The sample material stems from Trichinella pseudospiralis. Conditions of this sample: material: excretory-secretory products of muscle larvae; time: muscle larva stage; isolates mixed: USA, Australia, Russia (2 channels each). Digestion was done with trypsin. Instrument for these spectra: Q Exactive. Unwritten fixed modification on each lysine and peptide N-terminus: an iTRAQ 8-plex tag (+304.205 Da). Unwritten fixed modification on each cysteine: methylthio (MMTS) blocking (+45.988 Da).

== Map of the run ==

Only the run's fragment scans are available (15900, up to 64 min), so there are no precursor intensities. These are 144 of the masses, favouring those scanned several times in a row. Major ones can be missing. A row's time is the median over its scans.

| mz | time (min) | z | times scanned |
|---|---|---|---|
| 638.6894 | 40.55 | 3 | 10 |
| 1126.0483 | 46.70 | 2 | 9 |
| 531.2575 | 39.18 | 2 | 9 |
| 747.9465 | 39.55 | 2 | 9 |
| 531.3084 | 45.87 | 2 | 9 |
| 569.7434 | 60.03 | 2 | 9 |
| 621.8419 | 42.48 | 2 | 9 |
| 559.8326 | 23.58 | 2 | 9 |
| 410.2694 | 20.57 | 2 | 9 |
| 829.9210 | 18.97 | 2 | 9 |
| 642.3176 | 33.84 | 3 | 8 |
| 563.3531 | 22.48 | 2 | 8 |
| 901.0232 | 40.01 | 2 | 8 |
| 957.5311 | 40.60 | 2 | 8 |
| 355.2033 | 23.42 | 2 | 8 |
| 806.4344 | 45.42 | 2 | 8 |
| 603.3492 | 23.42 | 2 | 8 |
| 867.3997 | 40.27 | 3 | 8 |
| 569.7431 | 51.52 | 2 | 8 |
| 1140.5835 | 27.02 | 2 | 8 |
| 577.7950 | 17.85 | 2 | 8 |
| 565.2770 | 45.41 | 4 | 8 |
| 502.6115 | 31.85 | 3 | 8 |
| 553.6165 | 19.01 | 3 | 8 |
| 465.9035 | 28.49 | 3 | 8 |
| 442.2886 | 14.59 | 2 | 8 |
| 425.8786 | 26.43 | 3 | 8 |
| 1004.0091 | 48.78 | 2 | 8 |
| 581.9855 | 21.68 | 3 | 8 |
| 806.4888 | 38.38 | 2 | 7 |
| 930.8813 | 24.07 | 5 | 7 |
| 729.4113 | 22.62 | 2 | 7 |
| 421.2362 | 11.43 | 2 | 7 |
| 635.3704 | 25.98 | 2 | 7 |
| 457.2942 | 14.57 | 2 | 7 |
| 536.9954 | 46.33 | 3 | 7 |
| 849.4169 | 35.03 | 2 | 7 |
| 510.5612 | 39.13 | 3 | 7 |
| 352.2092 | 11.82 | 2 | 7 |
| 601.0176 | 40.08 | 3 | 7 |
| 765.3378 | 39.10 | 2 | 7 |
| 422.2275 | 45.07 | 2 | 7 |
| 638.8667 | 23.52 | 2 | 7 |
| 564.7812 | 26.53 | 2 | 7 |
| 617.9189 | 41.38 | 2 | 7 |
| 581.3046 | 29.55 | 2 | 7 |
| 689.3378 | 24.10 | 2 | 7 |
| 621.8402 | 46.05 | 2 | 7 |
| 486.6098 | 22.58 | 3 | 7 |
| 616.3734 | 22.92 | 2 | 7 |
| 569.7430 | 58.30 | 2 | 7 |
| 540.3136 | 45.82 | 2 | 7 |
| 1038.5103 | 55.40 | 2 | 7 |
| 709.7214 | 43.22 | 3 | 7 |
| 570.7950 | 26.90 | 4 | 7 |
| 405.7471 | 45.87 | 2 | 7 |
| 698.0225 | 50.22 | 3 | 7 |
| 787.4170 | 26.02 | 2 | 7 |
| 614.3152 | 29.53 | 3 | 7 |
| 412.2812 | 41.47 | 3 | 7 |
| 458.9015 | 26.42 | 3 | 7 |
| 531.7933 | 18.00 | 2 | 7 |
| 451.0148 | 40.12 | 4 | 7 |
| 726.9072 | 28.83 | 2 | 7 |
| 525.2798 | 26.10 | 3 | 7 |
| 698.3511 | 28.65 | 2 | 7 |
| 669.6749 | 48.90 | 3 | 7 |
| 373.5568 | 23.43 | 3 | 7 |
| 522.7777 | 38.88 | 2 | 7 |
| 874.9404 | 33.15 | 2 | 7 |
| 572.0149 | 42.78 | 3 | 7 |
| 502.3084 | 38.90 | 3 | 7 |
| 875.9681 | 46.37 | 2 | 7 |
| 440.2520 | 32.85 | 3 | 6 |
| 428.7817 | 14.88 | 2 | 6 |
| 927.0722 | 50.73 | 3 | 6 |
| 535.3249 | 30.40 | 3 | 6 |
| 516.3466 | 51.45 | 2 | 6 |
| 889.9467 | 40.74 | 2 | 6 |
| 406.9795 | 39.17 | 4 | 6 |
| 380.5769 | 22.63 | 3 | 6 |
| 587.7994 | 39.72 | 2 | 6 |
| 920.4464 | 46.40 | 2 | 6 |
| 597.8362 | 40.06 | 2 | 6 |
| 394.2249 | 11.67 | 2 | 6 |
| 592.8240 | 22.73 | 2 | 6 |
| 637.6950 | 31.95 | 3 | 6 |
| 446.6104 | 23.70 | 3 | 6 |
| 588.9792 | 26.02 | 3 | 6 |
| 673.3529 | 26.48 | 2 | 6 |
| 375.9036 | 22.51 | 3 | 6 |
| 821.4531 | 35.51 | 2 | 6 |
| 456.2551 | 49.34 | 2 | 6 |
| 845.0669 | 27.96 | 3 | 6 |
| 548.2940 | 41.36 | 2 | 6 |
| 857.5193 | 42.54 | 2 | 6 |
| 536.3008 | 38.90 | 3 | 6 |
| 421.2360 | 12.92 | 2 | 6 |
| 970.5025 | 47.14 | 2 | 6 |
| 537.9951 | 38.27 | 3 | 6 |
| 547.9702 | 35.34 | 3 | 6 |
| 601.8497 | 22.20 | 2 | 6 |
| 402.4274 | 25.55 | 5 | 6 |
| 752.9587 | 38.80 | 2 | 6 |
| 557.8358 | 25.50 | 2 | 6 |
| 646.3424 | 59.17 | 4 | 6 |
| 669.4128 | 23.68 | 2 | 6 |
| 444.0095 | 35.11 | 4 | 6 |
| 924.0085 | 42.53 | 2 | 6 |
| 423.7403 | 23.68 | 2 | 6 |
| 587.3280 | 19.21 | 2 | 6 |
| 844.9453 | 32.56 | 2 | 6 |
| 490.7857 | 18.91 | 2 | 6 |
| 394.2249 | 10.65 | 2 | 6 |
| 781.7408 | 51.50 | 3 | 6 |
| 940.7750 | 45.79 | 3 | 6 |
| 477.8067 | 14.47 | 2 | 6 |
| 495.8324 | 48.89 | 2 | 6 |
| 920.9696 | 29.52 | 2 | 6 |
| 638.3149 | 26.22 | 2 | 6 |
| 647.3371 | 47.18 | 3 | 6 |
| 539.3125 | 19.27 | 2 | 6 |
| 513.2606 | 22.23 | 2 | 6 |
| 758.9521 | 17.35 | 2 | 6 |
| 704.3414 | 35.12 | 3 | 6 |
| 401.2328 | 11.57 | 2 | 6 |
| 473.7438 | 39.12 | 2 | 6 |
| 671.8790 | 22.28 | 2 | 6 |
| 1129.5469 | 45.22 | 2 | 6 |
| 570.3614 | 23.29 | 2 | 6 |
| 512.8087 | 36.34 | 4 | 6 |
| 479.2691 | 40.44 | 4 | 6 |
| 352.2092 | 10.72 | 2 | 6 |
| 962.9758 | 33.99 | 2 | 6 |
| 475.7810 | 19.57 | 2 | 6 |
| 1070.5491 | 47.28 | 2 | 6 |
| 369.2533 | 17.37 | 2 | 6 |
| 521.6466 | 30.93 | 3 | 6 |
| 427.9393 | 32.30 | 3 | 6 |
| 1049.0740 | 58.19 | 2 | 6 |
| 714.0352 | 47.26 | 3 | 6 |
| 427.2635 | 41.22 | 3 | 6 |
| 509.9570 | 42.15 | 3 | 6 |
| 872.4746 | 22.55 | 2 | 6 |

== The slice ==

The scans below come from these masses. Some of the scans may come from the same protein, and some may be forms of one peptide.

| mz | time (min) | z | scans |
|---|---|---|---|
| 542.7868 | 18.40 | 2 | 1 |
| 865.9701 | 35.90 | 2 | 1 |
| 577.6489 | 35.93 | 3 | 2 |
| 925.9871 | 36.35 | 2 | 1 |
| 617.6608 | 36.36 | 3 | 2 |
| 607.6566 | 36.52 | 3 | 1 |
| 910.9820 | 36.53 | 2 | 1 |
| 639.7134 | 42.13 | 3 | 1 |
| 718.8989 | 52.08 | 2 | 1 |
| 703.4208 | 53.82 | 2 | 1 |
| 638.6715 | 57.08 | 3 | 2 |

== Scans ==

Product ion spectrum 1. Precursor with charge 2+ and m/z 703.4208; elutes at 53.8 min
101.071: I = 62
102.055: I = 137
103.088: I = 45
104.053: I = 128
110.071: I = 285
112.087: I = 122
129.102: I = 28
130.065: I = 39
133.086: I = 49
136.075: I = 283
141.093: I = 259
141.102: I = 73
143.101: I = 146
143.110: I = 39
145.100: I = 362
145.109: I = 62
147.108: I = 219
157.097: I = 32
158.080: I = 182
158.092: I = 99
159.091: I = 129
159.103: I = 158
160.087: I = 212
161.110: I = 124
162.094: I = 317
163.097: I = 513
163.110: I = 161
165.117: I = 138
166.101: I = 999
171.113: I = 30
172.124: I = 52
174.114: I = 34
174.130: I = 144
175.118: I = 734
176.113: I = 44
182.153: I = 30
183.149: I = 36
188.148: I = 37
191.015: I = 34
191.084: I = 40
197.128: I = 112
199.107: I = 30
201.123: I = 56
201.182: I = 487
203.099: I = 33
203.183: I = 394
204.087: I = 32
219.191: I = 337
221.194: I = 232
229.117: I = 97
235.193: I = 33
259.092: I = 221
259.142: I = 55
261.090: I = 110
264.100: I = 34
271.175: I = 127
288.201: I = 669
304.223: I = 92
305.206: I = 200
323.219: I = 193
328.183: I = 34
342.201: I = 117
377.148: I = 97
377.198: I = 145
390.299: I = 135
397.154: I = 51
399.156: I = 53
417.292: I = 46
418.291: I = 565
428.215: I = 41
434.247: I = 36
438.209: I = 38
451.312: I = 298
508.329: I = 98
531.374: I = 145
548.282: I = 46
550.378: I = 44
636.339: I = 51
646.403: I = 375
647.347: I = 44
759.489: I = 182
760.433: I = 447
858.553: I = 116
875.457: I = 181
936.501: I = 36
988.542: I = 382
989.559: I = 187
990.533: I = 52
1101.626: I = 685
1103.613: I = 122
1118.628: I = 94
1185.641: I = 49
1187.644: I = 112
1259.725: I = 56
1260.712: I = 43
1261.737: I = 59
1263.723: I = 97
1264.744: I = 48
Suggested sequence: LLDLVMEIR [very strong]
From: Beta-hexosaminidase (Hexa, A0A0V1EYH5)
Explained peaks:
m/z 175.12: y1 +R
m/z 288.20: y2 +I
m/z 548.28: y4 +ME
m/z 647.35: y5 +V
m/z 760.43: y6 +L
m/z 875.46: y7 +D
m/z 988.54: y8 +L
m/z 418.29: b1 +L
m/z 531.37: b2 +L
m/z 646.40: b3 +D
m/z 759.49: b4 +L
m/z 858.55: b5 +V
m/z 1118.63: b7 +ME
m/z 158.09: y1-17
m/z 271.18: y2-17
m/z 390.30: a1
m/z 328.18: DLV internal
m/z 342.20: LDL internal
m/z 102.06: imm E
m/z 104.05: imm M
m/z 112.09: imm R-17

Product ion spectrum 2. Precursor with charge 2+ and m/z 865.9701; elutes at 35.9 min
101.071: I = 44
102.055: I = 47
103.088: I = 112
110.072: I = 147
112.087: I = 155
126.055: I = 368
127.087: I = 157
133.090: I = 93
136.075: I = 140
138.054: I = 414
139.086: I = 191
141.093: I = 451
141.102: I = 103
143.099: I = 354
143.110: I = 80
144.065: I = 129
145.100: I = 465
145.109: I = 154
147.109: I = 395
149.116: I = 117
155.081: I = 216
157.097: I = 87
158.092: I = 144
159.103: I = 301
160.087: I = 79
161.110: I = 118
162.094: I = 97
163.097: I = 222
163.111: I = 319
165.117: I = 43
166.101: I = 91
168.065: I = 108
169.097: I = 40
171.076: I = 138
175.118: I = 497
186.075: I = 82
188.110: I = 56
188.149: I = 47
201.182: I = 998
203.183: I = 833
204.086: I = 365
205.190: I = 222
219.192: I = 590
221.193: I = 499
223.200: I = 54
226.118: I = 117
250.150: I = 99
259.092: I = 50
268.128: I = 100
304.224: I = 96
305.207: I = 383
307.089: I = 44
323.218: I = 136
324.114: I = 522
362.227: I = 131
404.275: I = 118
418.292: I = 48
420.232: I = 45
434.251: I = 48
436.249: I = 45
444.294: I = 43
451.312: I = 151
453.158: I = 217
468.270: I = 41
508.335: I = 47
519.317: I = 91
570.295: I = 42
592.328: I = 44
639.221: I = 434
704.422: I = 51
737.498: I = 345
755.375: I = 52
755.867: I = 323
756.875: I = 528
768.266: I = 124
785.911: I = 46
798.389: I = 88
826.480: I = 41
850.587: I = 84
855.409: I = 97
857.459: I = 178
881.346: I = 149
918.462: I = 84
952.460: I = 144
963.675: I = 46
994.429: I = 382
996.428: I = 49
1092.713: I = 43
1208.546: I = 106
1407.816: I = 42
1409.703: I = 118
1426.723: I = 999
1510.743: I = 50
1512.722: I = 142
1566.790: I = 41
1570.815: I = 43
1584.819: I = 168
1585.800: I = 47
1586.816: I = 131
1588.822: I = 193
Suggested sequence: KLLEGEECR [very strong]
From: Keratin, type II cytoskeletal 6B (KRT6B, P04259, Homo sapiens) (or a close relative), a common contaminant
Explained peaks:
m/z 175.12: y1 +R
m/z 324.11: y2 +C
m/z 453.16: y3 +E
m/z 639.22: y5 +GE
m/z 768.27: y6 +E
m/z 881.35: y7 +L
m/z 994.43: y8 +L
m/z 850.59: b2 +KL
m/z 963.68: b3 +L
m/z 1092.71: b4 +E
m/z 1407.82: b7 +GEE
m/z 704.42: b7^2+
m/z 158.09: y1-17
m/z 307.09: y2-17
m/z 857.46: precursor-17^2+
m/z 102.06: imm E
m/z 112.09: imm R-17

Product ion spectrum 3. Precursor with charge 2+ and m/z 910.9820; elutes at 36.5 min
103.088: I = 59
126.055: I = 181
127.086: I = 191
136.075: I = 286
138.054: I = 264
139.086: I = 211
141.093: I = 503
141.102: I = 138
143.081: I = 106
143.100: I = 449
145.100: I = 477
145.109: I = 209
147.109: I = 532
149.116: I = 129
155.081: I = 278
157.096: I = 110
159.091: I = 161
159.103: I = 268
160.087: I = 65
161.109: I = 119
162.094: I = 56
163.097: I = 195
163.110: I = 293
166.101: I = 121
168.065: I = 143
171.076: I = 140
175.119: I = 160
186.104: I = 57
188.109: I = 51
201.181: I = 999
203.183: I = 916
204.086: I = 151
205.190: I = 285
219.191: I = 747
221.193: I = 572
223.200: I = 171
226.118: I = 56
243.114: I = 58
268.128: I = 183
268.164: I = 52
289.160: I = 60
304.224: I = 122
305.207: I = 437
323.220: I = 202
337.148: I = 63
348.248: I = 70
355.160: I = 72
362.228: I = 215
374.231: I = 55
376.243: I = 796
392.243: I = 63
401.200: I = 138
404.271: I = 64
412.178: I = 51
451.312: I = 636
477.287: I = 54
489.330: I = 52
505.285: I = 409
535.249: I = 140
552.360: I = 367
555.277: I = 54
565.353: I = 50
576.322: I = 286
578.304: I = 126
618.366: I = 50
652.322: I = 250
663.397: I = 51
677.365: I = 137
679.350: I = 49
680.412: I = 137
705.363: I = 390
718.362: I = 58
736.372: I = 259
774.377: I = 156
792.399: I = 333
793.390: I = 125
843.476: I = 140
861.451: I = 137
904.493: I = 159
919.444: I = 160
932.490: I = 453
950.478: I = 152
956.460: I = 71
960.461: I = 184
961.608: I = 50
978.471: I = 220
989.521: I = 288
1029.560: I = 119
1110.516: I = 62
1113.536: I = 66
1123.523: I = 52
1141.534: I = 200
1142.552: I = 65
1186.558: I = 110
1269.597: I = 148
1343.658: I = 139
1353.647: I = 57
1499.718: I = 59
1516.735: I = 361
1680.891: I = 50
Suggested sequence: AEAESWYQTK [very strong]
From: Keratin, type II cytoskeletal 6B (KRT6B, P04259, Homo sapiens) (or a close relative), a common contaminant
Explained peaks:
m/z 451.31: y1 +K
m/z 552.36: y2 +T
m/z 680.41: y3 +Q
m/z 843.48: y4 +Y
m/z 1029.56: y5 +W
m/z 376.24: b1 +A
m/z 505.29: b2 +E
m/z 576.32: b3 +A
m/z 705.36: b4 +E
m/z 792.40: b5 +S
m/z 978.47: b6 +W
m/z 1141.53: b7 +Y
m/z 1269.60: b8 +Q
m/z 663.40: y3-17
m/z 774.38: b5-18
m/z 960.46: b6-18
m/z 1123.52: b7-18
m/z 348.25: a1
m/z 477.29: a2
m/z 677.37: a4
m/z 950.48: a6
m/z 1113.54: a7
m/z 136.08: imm Y
m/z 159.09: imm W
m/z 305.21: whole tag

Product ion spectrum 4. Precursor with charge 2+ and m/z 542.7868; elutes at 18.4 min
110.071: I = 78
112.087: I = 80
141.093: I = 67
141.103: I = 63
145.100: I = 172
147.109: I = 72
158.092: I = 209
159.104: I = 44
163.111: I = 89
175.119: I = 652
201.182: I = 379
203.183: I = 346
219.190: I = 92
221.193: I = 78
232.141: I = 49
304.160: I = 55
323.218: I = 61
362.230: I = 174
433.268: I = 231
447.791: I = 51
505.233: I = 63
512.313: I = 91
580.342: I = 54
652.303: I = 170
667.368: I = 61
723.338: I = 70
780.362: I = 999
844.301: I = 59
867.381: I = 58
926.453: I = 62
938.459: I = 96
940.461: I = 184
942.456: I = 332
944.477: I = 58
Suggested sequence: GAFSNER [strong]
From: Beta-hexosaminidase (Hexa, A0A0V1EYH5)
Explained peaks:
m/z 175.12: y1 +R
m/z 304.16: y2 +E
m/z 505.23: y4 +SN
m/z 652.30: y5 +F
m/z 723.34: y6 +A
m/z 362.23: b1 +G
m/z 433.27: b2 +A
m/z 580.34: b3 +F
m/z 667.37: b4 +S
m/z 158.09: y1-17
m/z 112.09: imm R-17

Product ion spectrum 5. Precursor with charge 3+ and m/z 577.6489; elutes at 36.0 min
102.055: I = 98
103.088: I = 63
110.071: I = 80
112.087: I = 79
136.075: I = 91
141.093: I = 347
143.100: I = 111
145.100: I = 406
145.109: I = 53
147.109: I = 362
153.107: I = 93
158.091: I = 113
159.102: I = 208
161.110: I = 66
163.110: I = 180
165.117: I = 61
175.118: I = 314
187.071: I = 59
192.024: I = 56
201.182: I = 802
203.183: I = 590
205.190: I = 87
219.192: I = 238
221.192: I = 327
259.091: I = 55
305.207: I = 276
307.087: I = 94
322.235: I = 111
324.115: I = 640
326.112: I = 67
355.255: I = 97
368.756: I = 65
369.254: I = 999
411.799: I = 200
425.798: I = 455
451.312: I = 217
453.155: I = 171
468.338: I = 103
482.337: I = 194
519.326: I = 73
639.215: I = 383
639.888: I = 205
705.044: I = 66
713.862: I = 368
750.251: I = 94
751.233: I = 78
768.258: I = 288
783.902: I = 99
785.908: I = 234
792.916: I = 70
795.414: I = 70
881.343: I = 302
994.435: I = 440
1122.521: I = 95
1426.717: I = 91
The same neutral mass as scan 2, in a different charge state and at about the same time. The peaks in common include that scan's y1, y2, y3, y5, y6, y7 and y8.
Suggested sequence: KLLEGEECR [very strong]
From: Keratin, type II cytoskeletal 6B (KRT6B, P04259, Homo sapiens) (or a close relative), a common contaminant
Explained peaks:
m/z 175.12: y1 +R
m/z 324.12: y2 +C
m/z 453.16: y3 +E
m/z 639.22: y5 +GE
m/z 768.26: y6 +E
m/z 881.34: y7 +L
m/z 994.44: y8 +L
m/z 369.25: b1^2+ +K
m/z 425.80: b2^2+ +L
m/z 482.34: b3^2+ +L
m/z 639.89: b6^2+ +EGE
m/z 158.09: y1-17
m/z 307.09: y2-17
m/z 750.25: y6-18
m/z 751.23: y6-17
m/z 187.07: EG internal
m/z 259.09: EE internal
m/z 102.06: imm E
m/z 112.09: imm R-17

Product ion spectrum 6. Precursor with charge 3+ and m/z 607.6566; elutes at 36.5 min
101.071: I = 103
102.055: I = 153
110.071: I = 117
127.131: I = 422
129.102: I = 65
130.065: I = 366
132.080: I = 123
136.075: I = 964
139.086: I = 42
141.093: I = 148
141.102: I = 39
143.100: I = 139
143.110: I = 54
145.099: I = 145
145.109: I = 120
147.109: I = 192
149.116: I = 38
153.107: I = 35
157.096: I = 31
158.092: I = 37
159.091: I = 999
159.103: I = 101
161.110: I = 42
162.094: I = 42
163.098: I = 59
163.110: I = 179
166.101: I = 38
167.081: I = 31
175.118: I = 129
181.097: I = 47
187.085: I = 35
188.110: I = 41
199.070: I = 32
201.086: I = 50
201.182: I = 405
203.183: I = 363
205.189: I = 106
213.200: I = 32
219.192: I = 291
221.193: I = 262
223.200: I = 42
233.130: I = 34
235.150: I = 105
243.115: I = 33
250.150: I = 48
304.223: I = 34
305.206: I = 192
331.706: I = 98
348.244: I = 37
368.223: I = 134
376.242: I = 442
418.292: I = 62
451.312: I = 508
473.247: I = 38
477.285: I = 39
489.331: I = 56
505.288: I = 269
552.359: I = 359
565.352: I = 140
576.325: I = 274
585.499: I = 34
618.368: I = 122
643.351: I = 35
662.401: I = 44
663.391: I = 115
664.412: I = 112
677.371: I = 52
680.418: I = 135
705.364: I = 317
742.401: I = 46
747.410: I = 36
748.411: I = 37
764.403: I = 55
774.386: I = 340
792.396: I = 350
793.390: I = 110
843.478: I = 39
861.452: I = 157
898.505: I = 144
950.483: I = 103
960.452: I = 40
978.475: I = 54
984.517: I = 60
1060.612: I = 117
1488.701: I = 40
Same neutral mass as scan 3, in a different charge state and at about the same time. Shared peaks include scan 3's b3, b4, b5, b6, y1, y2, y3 and y4.
Suggested sequence: AEAESWYQTK [very strong]
From: Keratin, type II cytoskeletal 6B (KRT6B, P04259, Homo sapiens) (or a close relative), a common contaminant
Explained peaks:
m/z 451.31: y1 +K
m/z 552.36: y2 +T
m/z 680.42: y3 +Q
m/z 843.48: y4 +Y
m/z 376.24: b1 +A
m/z 505.29: b2 +E
m/z 576.33: b3 +A
m/z 705.36: b4 +E
m/z 792.40: b5 +S
m/z 978.48: b6 +W
m/z 662.40: y3-18
m/z 663.39: y3-17
m/z 331.71: y3-18^2+
m/z 774.39: b5-18
m/z 677.37: a4
m/z 764.40: a5
m/z 950.48: a6
m/z 201.09: EA internal
m/z 101.07: imm Q
m/z 102.06: imm E
m/z 136.08: imm Y
m/z 159.09: imm W

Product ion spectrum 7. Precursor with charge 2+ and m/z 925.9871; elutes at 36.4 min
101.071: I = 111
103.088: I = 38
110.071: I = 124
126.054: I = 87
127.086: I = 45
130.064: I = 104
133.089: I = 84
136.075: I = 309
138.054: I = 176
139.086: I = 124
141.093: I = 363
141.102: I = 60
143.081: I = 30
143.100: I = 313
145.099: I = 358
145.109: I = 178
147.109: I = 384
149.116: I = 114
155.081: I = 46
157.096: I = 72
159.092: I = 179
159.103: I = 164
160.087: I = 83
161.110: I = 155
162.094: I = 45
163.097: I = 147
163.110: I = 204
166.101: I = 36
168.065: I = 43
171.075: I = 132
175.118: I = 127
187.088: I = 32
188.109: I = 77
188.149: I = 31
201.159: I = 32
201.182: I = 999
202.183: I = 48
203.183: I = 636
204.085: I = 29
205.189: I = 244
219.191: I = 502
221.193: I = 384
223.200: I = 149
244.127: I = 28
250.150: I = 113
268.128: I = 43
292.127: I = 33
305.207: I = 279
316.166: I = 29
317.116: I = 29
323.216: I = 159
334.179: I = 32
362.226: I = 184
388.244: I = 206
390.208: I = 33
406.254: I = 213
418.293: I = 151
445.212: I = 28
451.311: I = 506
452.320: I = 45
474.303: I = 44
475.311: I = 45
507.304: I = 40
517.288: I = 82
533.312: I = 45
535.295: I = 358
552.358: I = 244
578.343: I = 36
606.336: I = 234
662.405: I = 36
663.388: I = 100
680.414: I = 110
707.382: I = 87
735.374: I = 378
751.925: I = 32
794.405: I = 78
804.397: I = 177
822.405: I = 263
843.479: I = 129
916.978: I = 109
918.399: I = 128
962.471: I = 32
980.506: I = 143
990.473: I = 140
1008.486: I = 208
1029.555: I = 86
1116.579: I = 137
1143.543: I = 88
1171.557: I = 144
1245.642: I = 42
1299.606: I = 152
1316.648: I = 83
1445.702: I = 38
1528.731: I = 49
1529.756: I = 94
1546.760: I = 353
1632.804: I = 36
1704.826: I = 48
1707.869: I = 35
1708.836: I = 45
Suggested sequence: TEAESWYQTK [very strong]
From: Keratin, type II cytoskeletal 5 (KRT5, P13647, Homo sapiens) (or a close relative), a common contaminant
Explained peaks:
m/z 451.31: y1 +K
m/z 552.36: y2 +T
m/z 680.41: y3 +Q
m/z 843.48: y4 +Y
m/z 1029.56: y5 +W
m/z 1116.58: y6 +S
m/z 1245.64: y7 +E
m/z 1316.65: y8 +A
m/z 1445.70: y9 +E
m/z 406.25: b1 +T
m/z 535.30: b2 +E
m/z 606.34: b3 +A
m/z 735.37: b4 +E
m/z 822.41: b5 +S
m/z 1008.49: b6 +W
m/z 1171.56: b7 +Y
m/z 1299.61: b8 +Q
m/z 662.41: y3-18
m/z 663.39: y3-17
m/z 517.29: b2-18
m/z 804.40: b5-18
m/z 990.47: b6-18
m/z 507.30: a2
m/z 578.34: a3
m/z 707.38: a4
m/z 794.41: a5
m/z 1143.54: a7
m/z 916.98: precursor-18^2+
m/z 101.07: imm Q
m/z 136.08: imm Y
m/z 159.09: imm W
m/z 305.21: whole tag

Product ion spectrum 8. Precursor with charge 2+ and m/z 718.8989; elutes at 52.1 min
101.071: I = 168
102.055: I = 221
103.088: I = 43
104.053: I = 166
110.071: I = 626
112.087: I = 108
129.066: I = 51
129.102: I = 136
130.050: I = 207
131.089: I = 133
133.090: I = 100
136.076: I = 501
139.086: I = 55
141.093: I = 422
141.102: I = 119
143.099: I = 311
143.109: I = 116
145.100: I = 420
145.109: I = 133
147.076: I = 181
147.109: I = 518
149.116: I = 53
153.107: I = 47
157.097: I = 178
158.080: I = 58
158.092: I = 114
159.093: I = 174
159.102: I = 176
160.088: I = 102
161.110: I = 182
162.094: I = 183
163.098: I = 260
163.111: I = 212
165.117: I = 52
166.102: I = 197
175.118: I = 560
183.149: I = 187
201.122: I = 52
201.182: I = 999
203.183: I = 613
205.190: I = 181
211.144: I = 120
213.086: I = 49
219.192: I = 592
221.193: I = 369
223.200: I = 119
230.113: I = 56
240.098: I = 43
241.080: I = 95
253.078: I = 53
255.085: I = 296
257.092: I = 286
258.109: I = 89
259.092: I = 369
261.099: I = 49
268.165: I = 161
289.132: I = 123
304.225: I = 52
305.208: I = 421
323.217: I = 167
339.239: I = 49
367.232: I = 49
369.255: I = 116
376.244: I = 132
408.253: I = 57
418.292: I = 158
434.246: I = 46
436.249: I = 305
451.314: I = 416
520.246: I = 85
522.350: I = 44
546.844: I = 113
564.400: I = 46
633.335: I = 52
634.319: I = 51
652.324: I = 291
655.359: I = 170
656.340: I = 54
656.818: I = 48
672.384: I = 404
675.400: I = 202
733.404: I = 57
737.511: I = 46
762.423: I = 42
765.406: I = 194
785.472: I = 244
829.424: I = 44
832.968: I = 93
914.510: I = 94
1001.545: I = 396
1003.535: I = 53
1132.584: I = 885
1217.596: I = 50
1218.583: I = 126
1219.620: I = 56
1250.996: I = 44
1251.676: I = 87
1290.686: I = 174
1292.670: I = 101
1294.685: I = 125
Suggested sequence: MSEIPLGVMR [moderate]
From: Leucine-rich repeat-containing G-protein coupled receptor 6 (Lgr6, A0A0V0XNX0), if the peptide is right
Explained peaks:
m/z 175.12: y1 +R
m/z 672.38: y6
m/z 785.47: y7 +I
m/z 914.51: y8 +E
m/z 1001.55: y9 +S
m/z 436.25: b1 +M
m/z 652.32: b3 +SE
m/z 765.41: b4 +I
m/z 158.09: y1-17
m/z 289.13: y2-17
m/z 655.36: y6-17
m/z 634.32: b3-18
m/z 408.25: a1
m/z 102.06: imm E
m/z 104.05: imm M
m/z 112.09: imm R-17

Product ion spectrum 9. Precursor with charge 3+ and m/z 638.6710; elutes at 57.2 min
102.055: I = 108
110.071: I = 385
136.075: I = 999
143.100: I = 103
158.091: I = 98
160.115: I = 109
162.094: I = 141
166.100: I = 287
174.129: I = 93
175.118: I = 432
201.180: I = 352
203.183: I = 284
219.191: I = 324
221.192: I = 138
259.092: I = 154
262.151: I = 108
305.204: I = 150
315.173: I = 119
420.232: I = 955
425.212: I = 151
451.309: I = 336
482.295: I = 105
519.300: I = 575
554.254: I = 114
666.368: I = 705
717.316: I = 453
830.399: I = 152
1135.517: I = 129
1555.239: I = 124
Suggested sequence: unassigned

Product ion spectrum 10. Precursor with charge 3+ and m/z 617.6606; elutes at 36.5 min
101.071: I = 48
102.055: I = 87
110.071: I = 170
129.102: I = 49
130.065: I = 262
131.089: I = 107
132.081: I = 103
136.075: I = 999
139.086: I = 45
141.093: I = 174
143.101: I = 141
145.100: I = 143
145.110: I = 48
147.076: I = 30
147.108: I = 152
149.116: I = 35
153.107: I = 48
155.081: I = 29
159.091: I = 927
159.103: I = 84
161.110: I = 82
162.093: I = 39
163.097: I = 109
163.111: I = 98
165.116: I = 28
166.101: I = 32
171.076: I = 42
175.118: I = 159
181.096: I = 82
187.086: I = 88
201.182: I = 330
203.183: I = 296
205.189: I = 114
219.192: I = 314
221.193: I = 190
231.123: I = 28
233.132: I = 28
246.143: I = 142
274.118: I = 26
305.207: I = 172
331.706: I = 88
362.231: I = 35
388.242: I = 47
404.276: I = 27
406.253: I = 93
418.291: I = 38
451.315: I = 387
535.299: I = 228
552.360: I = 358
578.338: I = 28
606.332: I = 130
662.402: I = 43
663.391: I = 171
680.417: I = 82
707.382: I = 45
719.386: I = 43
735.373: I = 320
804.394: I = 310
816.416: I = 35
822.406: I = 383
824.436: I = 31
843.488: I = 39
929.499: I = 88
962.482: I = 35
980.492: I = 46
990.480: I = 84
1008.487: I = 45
The same neutral mass as scan 7, at another charge and at about the same time. The peaks in common include that scan's b3, b4, b5, b6, y1, y2, y3 and y4.
Suggested sequence: TEAESWYQTK [very strong]
From: Keratin, type II cytoskeletal 5 (KRT5, P13647, Homo sapiens) (or a close relative), a common contaminant
Explained peaks:
m/z 451.32: y1 +K
m/z 552.36: y2 +T
m/z 680.42: y3 +Q
m/z 843.49: y4 +Y
m/z 406.25: b1 +T
m/z 535.30: b2 +E
m/z 606.33: b3 +A
m/z 735.37: b4 +E
m/z 822.41: b5 +S
m/z 1008.49: b6 +W
m/z 662.40: y3-18
m/z 663.39: y3-17
m/z 331.71: y3-18^2+
m/z 804.39: b5-18
m/z 990.48: b6-18
m/z 578.34: a3
m/z 707.38: a4
m/z 980.49: a6
m/z 274.12: SW internal
m/z 101.07: imm Q
m/z 102.06: imm E
m/z 136.08: imm Y
m/z 159.09: imm W
m/z 305.21: whole tag

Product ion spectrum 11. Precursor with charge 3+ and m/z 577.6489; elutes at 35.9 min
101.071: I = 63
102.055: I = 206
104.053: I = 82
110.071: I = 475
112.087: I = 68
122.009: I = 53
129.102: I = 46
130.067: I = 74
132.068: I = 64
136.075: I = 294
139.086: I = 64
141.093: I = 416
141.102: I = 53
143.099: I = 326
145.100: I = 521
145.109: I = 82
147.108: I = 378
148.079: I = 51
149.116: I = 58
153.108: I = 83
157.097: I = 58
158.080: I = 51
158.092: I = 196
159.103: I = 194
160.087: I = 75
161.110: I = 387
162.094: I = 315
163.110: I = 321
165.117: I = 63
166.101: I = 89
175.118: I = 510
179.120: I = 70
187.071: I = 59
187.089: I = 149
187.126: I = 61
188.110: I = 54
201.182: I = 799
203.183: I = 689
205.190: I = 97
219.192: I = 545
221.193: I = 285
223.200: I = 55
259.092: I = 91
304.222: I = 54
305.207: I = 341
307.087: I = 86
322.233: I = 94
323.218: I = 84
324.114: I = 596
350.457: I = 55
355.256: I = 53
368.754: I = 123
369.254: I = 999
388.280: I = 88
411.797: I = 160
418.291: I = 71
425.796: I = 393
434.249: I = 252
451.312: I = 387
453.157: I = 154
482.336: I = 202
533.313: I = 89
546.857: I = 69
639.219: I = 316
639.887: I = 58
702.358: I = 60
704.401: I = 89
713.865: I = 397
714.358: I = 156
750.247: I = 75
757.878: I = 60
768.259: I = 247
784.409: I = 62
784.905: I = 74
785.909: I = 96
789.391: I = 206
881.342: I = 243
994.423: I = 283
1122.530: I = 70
Same precursor as scan 5 and at about the same time. The peaks in common include scan 5's b6^2+, y1, y2, y3, y5, y6, y7 and y8.
Suggested sequence: KLLEGEECR [very strong]
From: Keratin, type II cytoskeletal 6B (KRT6B, P04259, Homo sapiens) (or a close relative), a common contaminant
Explained peaks:
m/z 175.12: y1 +R
m/z 324.11: y2 +C
m/z 453.16: y3 +E
m/z 639.22: y5 +GE
m/z 768.26: y6 +E
m/z 881.34: y7 +L
m/z 994.42: y8 +L
m/z 369.25: b1^2+ +K
m/z 425.80: b2^2+ +L
m/z 482.34: b3^2+ +L
m/z 546.86: b4^2+ +E
m/z 639.89: b6^2+ +GE
m/z 704.40: b7^2+ +E
m/z 158.09: y1-17
m/z 307.09: y2-17
m/z 750.25: y6-18
m/z 102.06: imm E
m/z 112.09: imm R-17
m/z 305.21: whole tag

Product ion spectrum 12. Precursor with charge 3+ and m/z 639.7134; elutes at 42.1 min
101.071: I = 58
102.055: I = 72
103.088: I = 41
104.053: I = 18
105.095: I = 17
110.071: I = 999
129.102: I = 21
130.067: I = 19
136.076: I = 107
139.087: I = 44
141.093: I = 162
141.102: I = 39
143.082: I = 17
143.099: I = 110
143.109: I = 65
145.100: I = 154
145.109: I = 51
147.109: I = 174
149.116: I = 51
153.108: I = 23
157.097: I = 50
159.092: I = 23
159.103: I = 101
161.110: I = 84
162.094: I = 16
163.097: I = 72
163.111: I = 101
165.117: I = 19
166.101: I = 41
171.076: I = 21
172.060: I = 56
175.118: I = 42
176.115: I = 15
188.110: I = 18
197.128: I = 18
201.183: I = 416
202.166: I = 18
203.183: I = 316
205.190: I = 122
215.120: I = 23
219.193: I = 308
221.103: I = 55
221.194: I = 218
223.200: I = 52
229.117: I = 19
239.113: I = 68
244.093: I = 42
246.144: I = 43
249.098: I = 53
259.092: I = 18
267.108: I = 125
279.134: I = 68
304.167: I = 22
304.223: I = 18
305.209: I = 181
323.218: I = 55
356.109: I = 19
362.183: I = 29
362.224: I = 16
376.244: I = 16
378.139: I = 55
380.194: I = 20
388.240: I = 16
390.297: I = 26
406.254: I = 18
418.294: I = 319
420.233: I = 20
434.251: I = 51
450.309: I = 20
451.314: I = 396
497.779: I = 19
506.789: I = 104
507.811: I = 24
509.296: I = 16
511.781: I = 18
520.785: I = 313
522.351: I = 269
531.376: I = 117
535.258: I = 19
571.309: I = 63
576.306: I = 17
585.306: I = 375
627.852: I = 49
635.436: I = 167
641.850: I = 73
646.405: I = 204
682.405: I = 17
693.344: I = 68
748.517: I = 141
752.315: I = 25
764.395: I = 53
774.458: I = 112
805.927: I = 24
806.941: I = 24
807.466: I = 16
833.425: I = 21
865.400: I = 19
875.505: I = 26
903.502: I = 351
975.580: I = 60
Suggested sequence: IIDQEHELIAK [very strong]
From: Protein quiver (T4A_7500, A0A0V1IBZ3)
Explained peaks:
m/z 451.31: y1 +K
m/z 522.35: y2 +A
m/z 635.44: y3 +I
m/z 748.52: y4 +L
m/z 507.81: y6^2+ +HE
m/z 418.29: b1 +I
m/z 531.38: b2 +I
m/z 646.41: b3 +D
m/z 774.46: b4 +Q
m/z 903.50: b5 +E
m/z 520.79: b6^2+ +H
m/z 585.31: b7^2+ +E
m/z 641.85: b8^2+ +L
m/z 627.85: y8-17^2+
m/z 511.78: b6-18^2+
m/z 576.31: b7-18^2+
m/z 390.30: a1
m/z 875.51: a5
m/z 229.12: ID internal
m/z 239.11: EH-28 internal
m/z 244.09: DQ internal
m/z 249.10: EH-18 internal
m/z 267.11: EH internal
m/z 101.07: imm Q
m/z 102.06: imm E
m/z 110.07: imm H
m/z 305.21: whole tag

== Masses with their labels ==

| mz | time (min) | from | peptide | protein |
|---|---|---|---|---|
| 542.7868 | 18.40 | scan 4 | GAFSNER | Hexa |
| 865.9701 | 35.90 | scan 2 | KLLEGEECR | KRT6B of Homo sapiens (or a close relative), a contaminant |
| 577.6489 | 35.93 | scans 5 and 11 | KLLEGEECR | KRT6B of Homo sapiens (or a close relative), a contaminant |
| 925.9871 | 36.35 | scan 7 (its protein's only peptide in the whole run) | TEAESWYQTK | KRT5 of Homo sapiens (or a close relative), a contaminant (rests on one peptide) |
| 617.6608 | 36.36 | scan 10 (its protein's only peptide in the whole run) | TEAESWYQTK | KRT5 of Homo sapiens (or a close relative), a contaminant (rests on one peptide) |
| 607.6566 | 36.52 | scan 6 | AEAESWYQTK | KRT6B of Homo sapiens (or a close relative), a contaminant |
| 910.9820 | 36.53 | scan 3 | AEAESWYQTK | KRT6B of Homo sapiens (or a close relative), a contaminant |
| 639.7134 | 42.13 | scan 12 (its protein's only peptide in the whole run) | IIDQEHELIAK | Protein quiver (A0A0V1IBZ3) (rests on one peptide) |
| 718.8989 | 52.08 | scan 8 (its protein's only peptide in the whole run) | MSEIPLGVMR (uncertain) | Lgr6, if the peptide is right (rests on one peptide) |
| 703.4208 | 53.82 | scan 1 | LLDLVMEIR | Hexa |
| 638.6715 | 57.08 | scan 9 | not assigned | - |

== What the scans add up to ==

- Scans 1 and 4: 2 peptides of Beta-hexosaminidase (Hexa, A0A0V1EYH5). These scans cover residues 277-283 and 410-418 of its 581 residues.
- Scans 2, 3, 5, 6 and 11: 2 peptides of Keratin, type II cytoskeletal 6B (KRT6B, P04259, Homo sapiens), a common contaminant. These scans cover residues 350-359 and 467-475 of its 564 residues.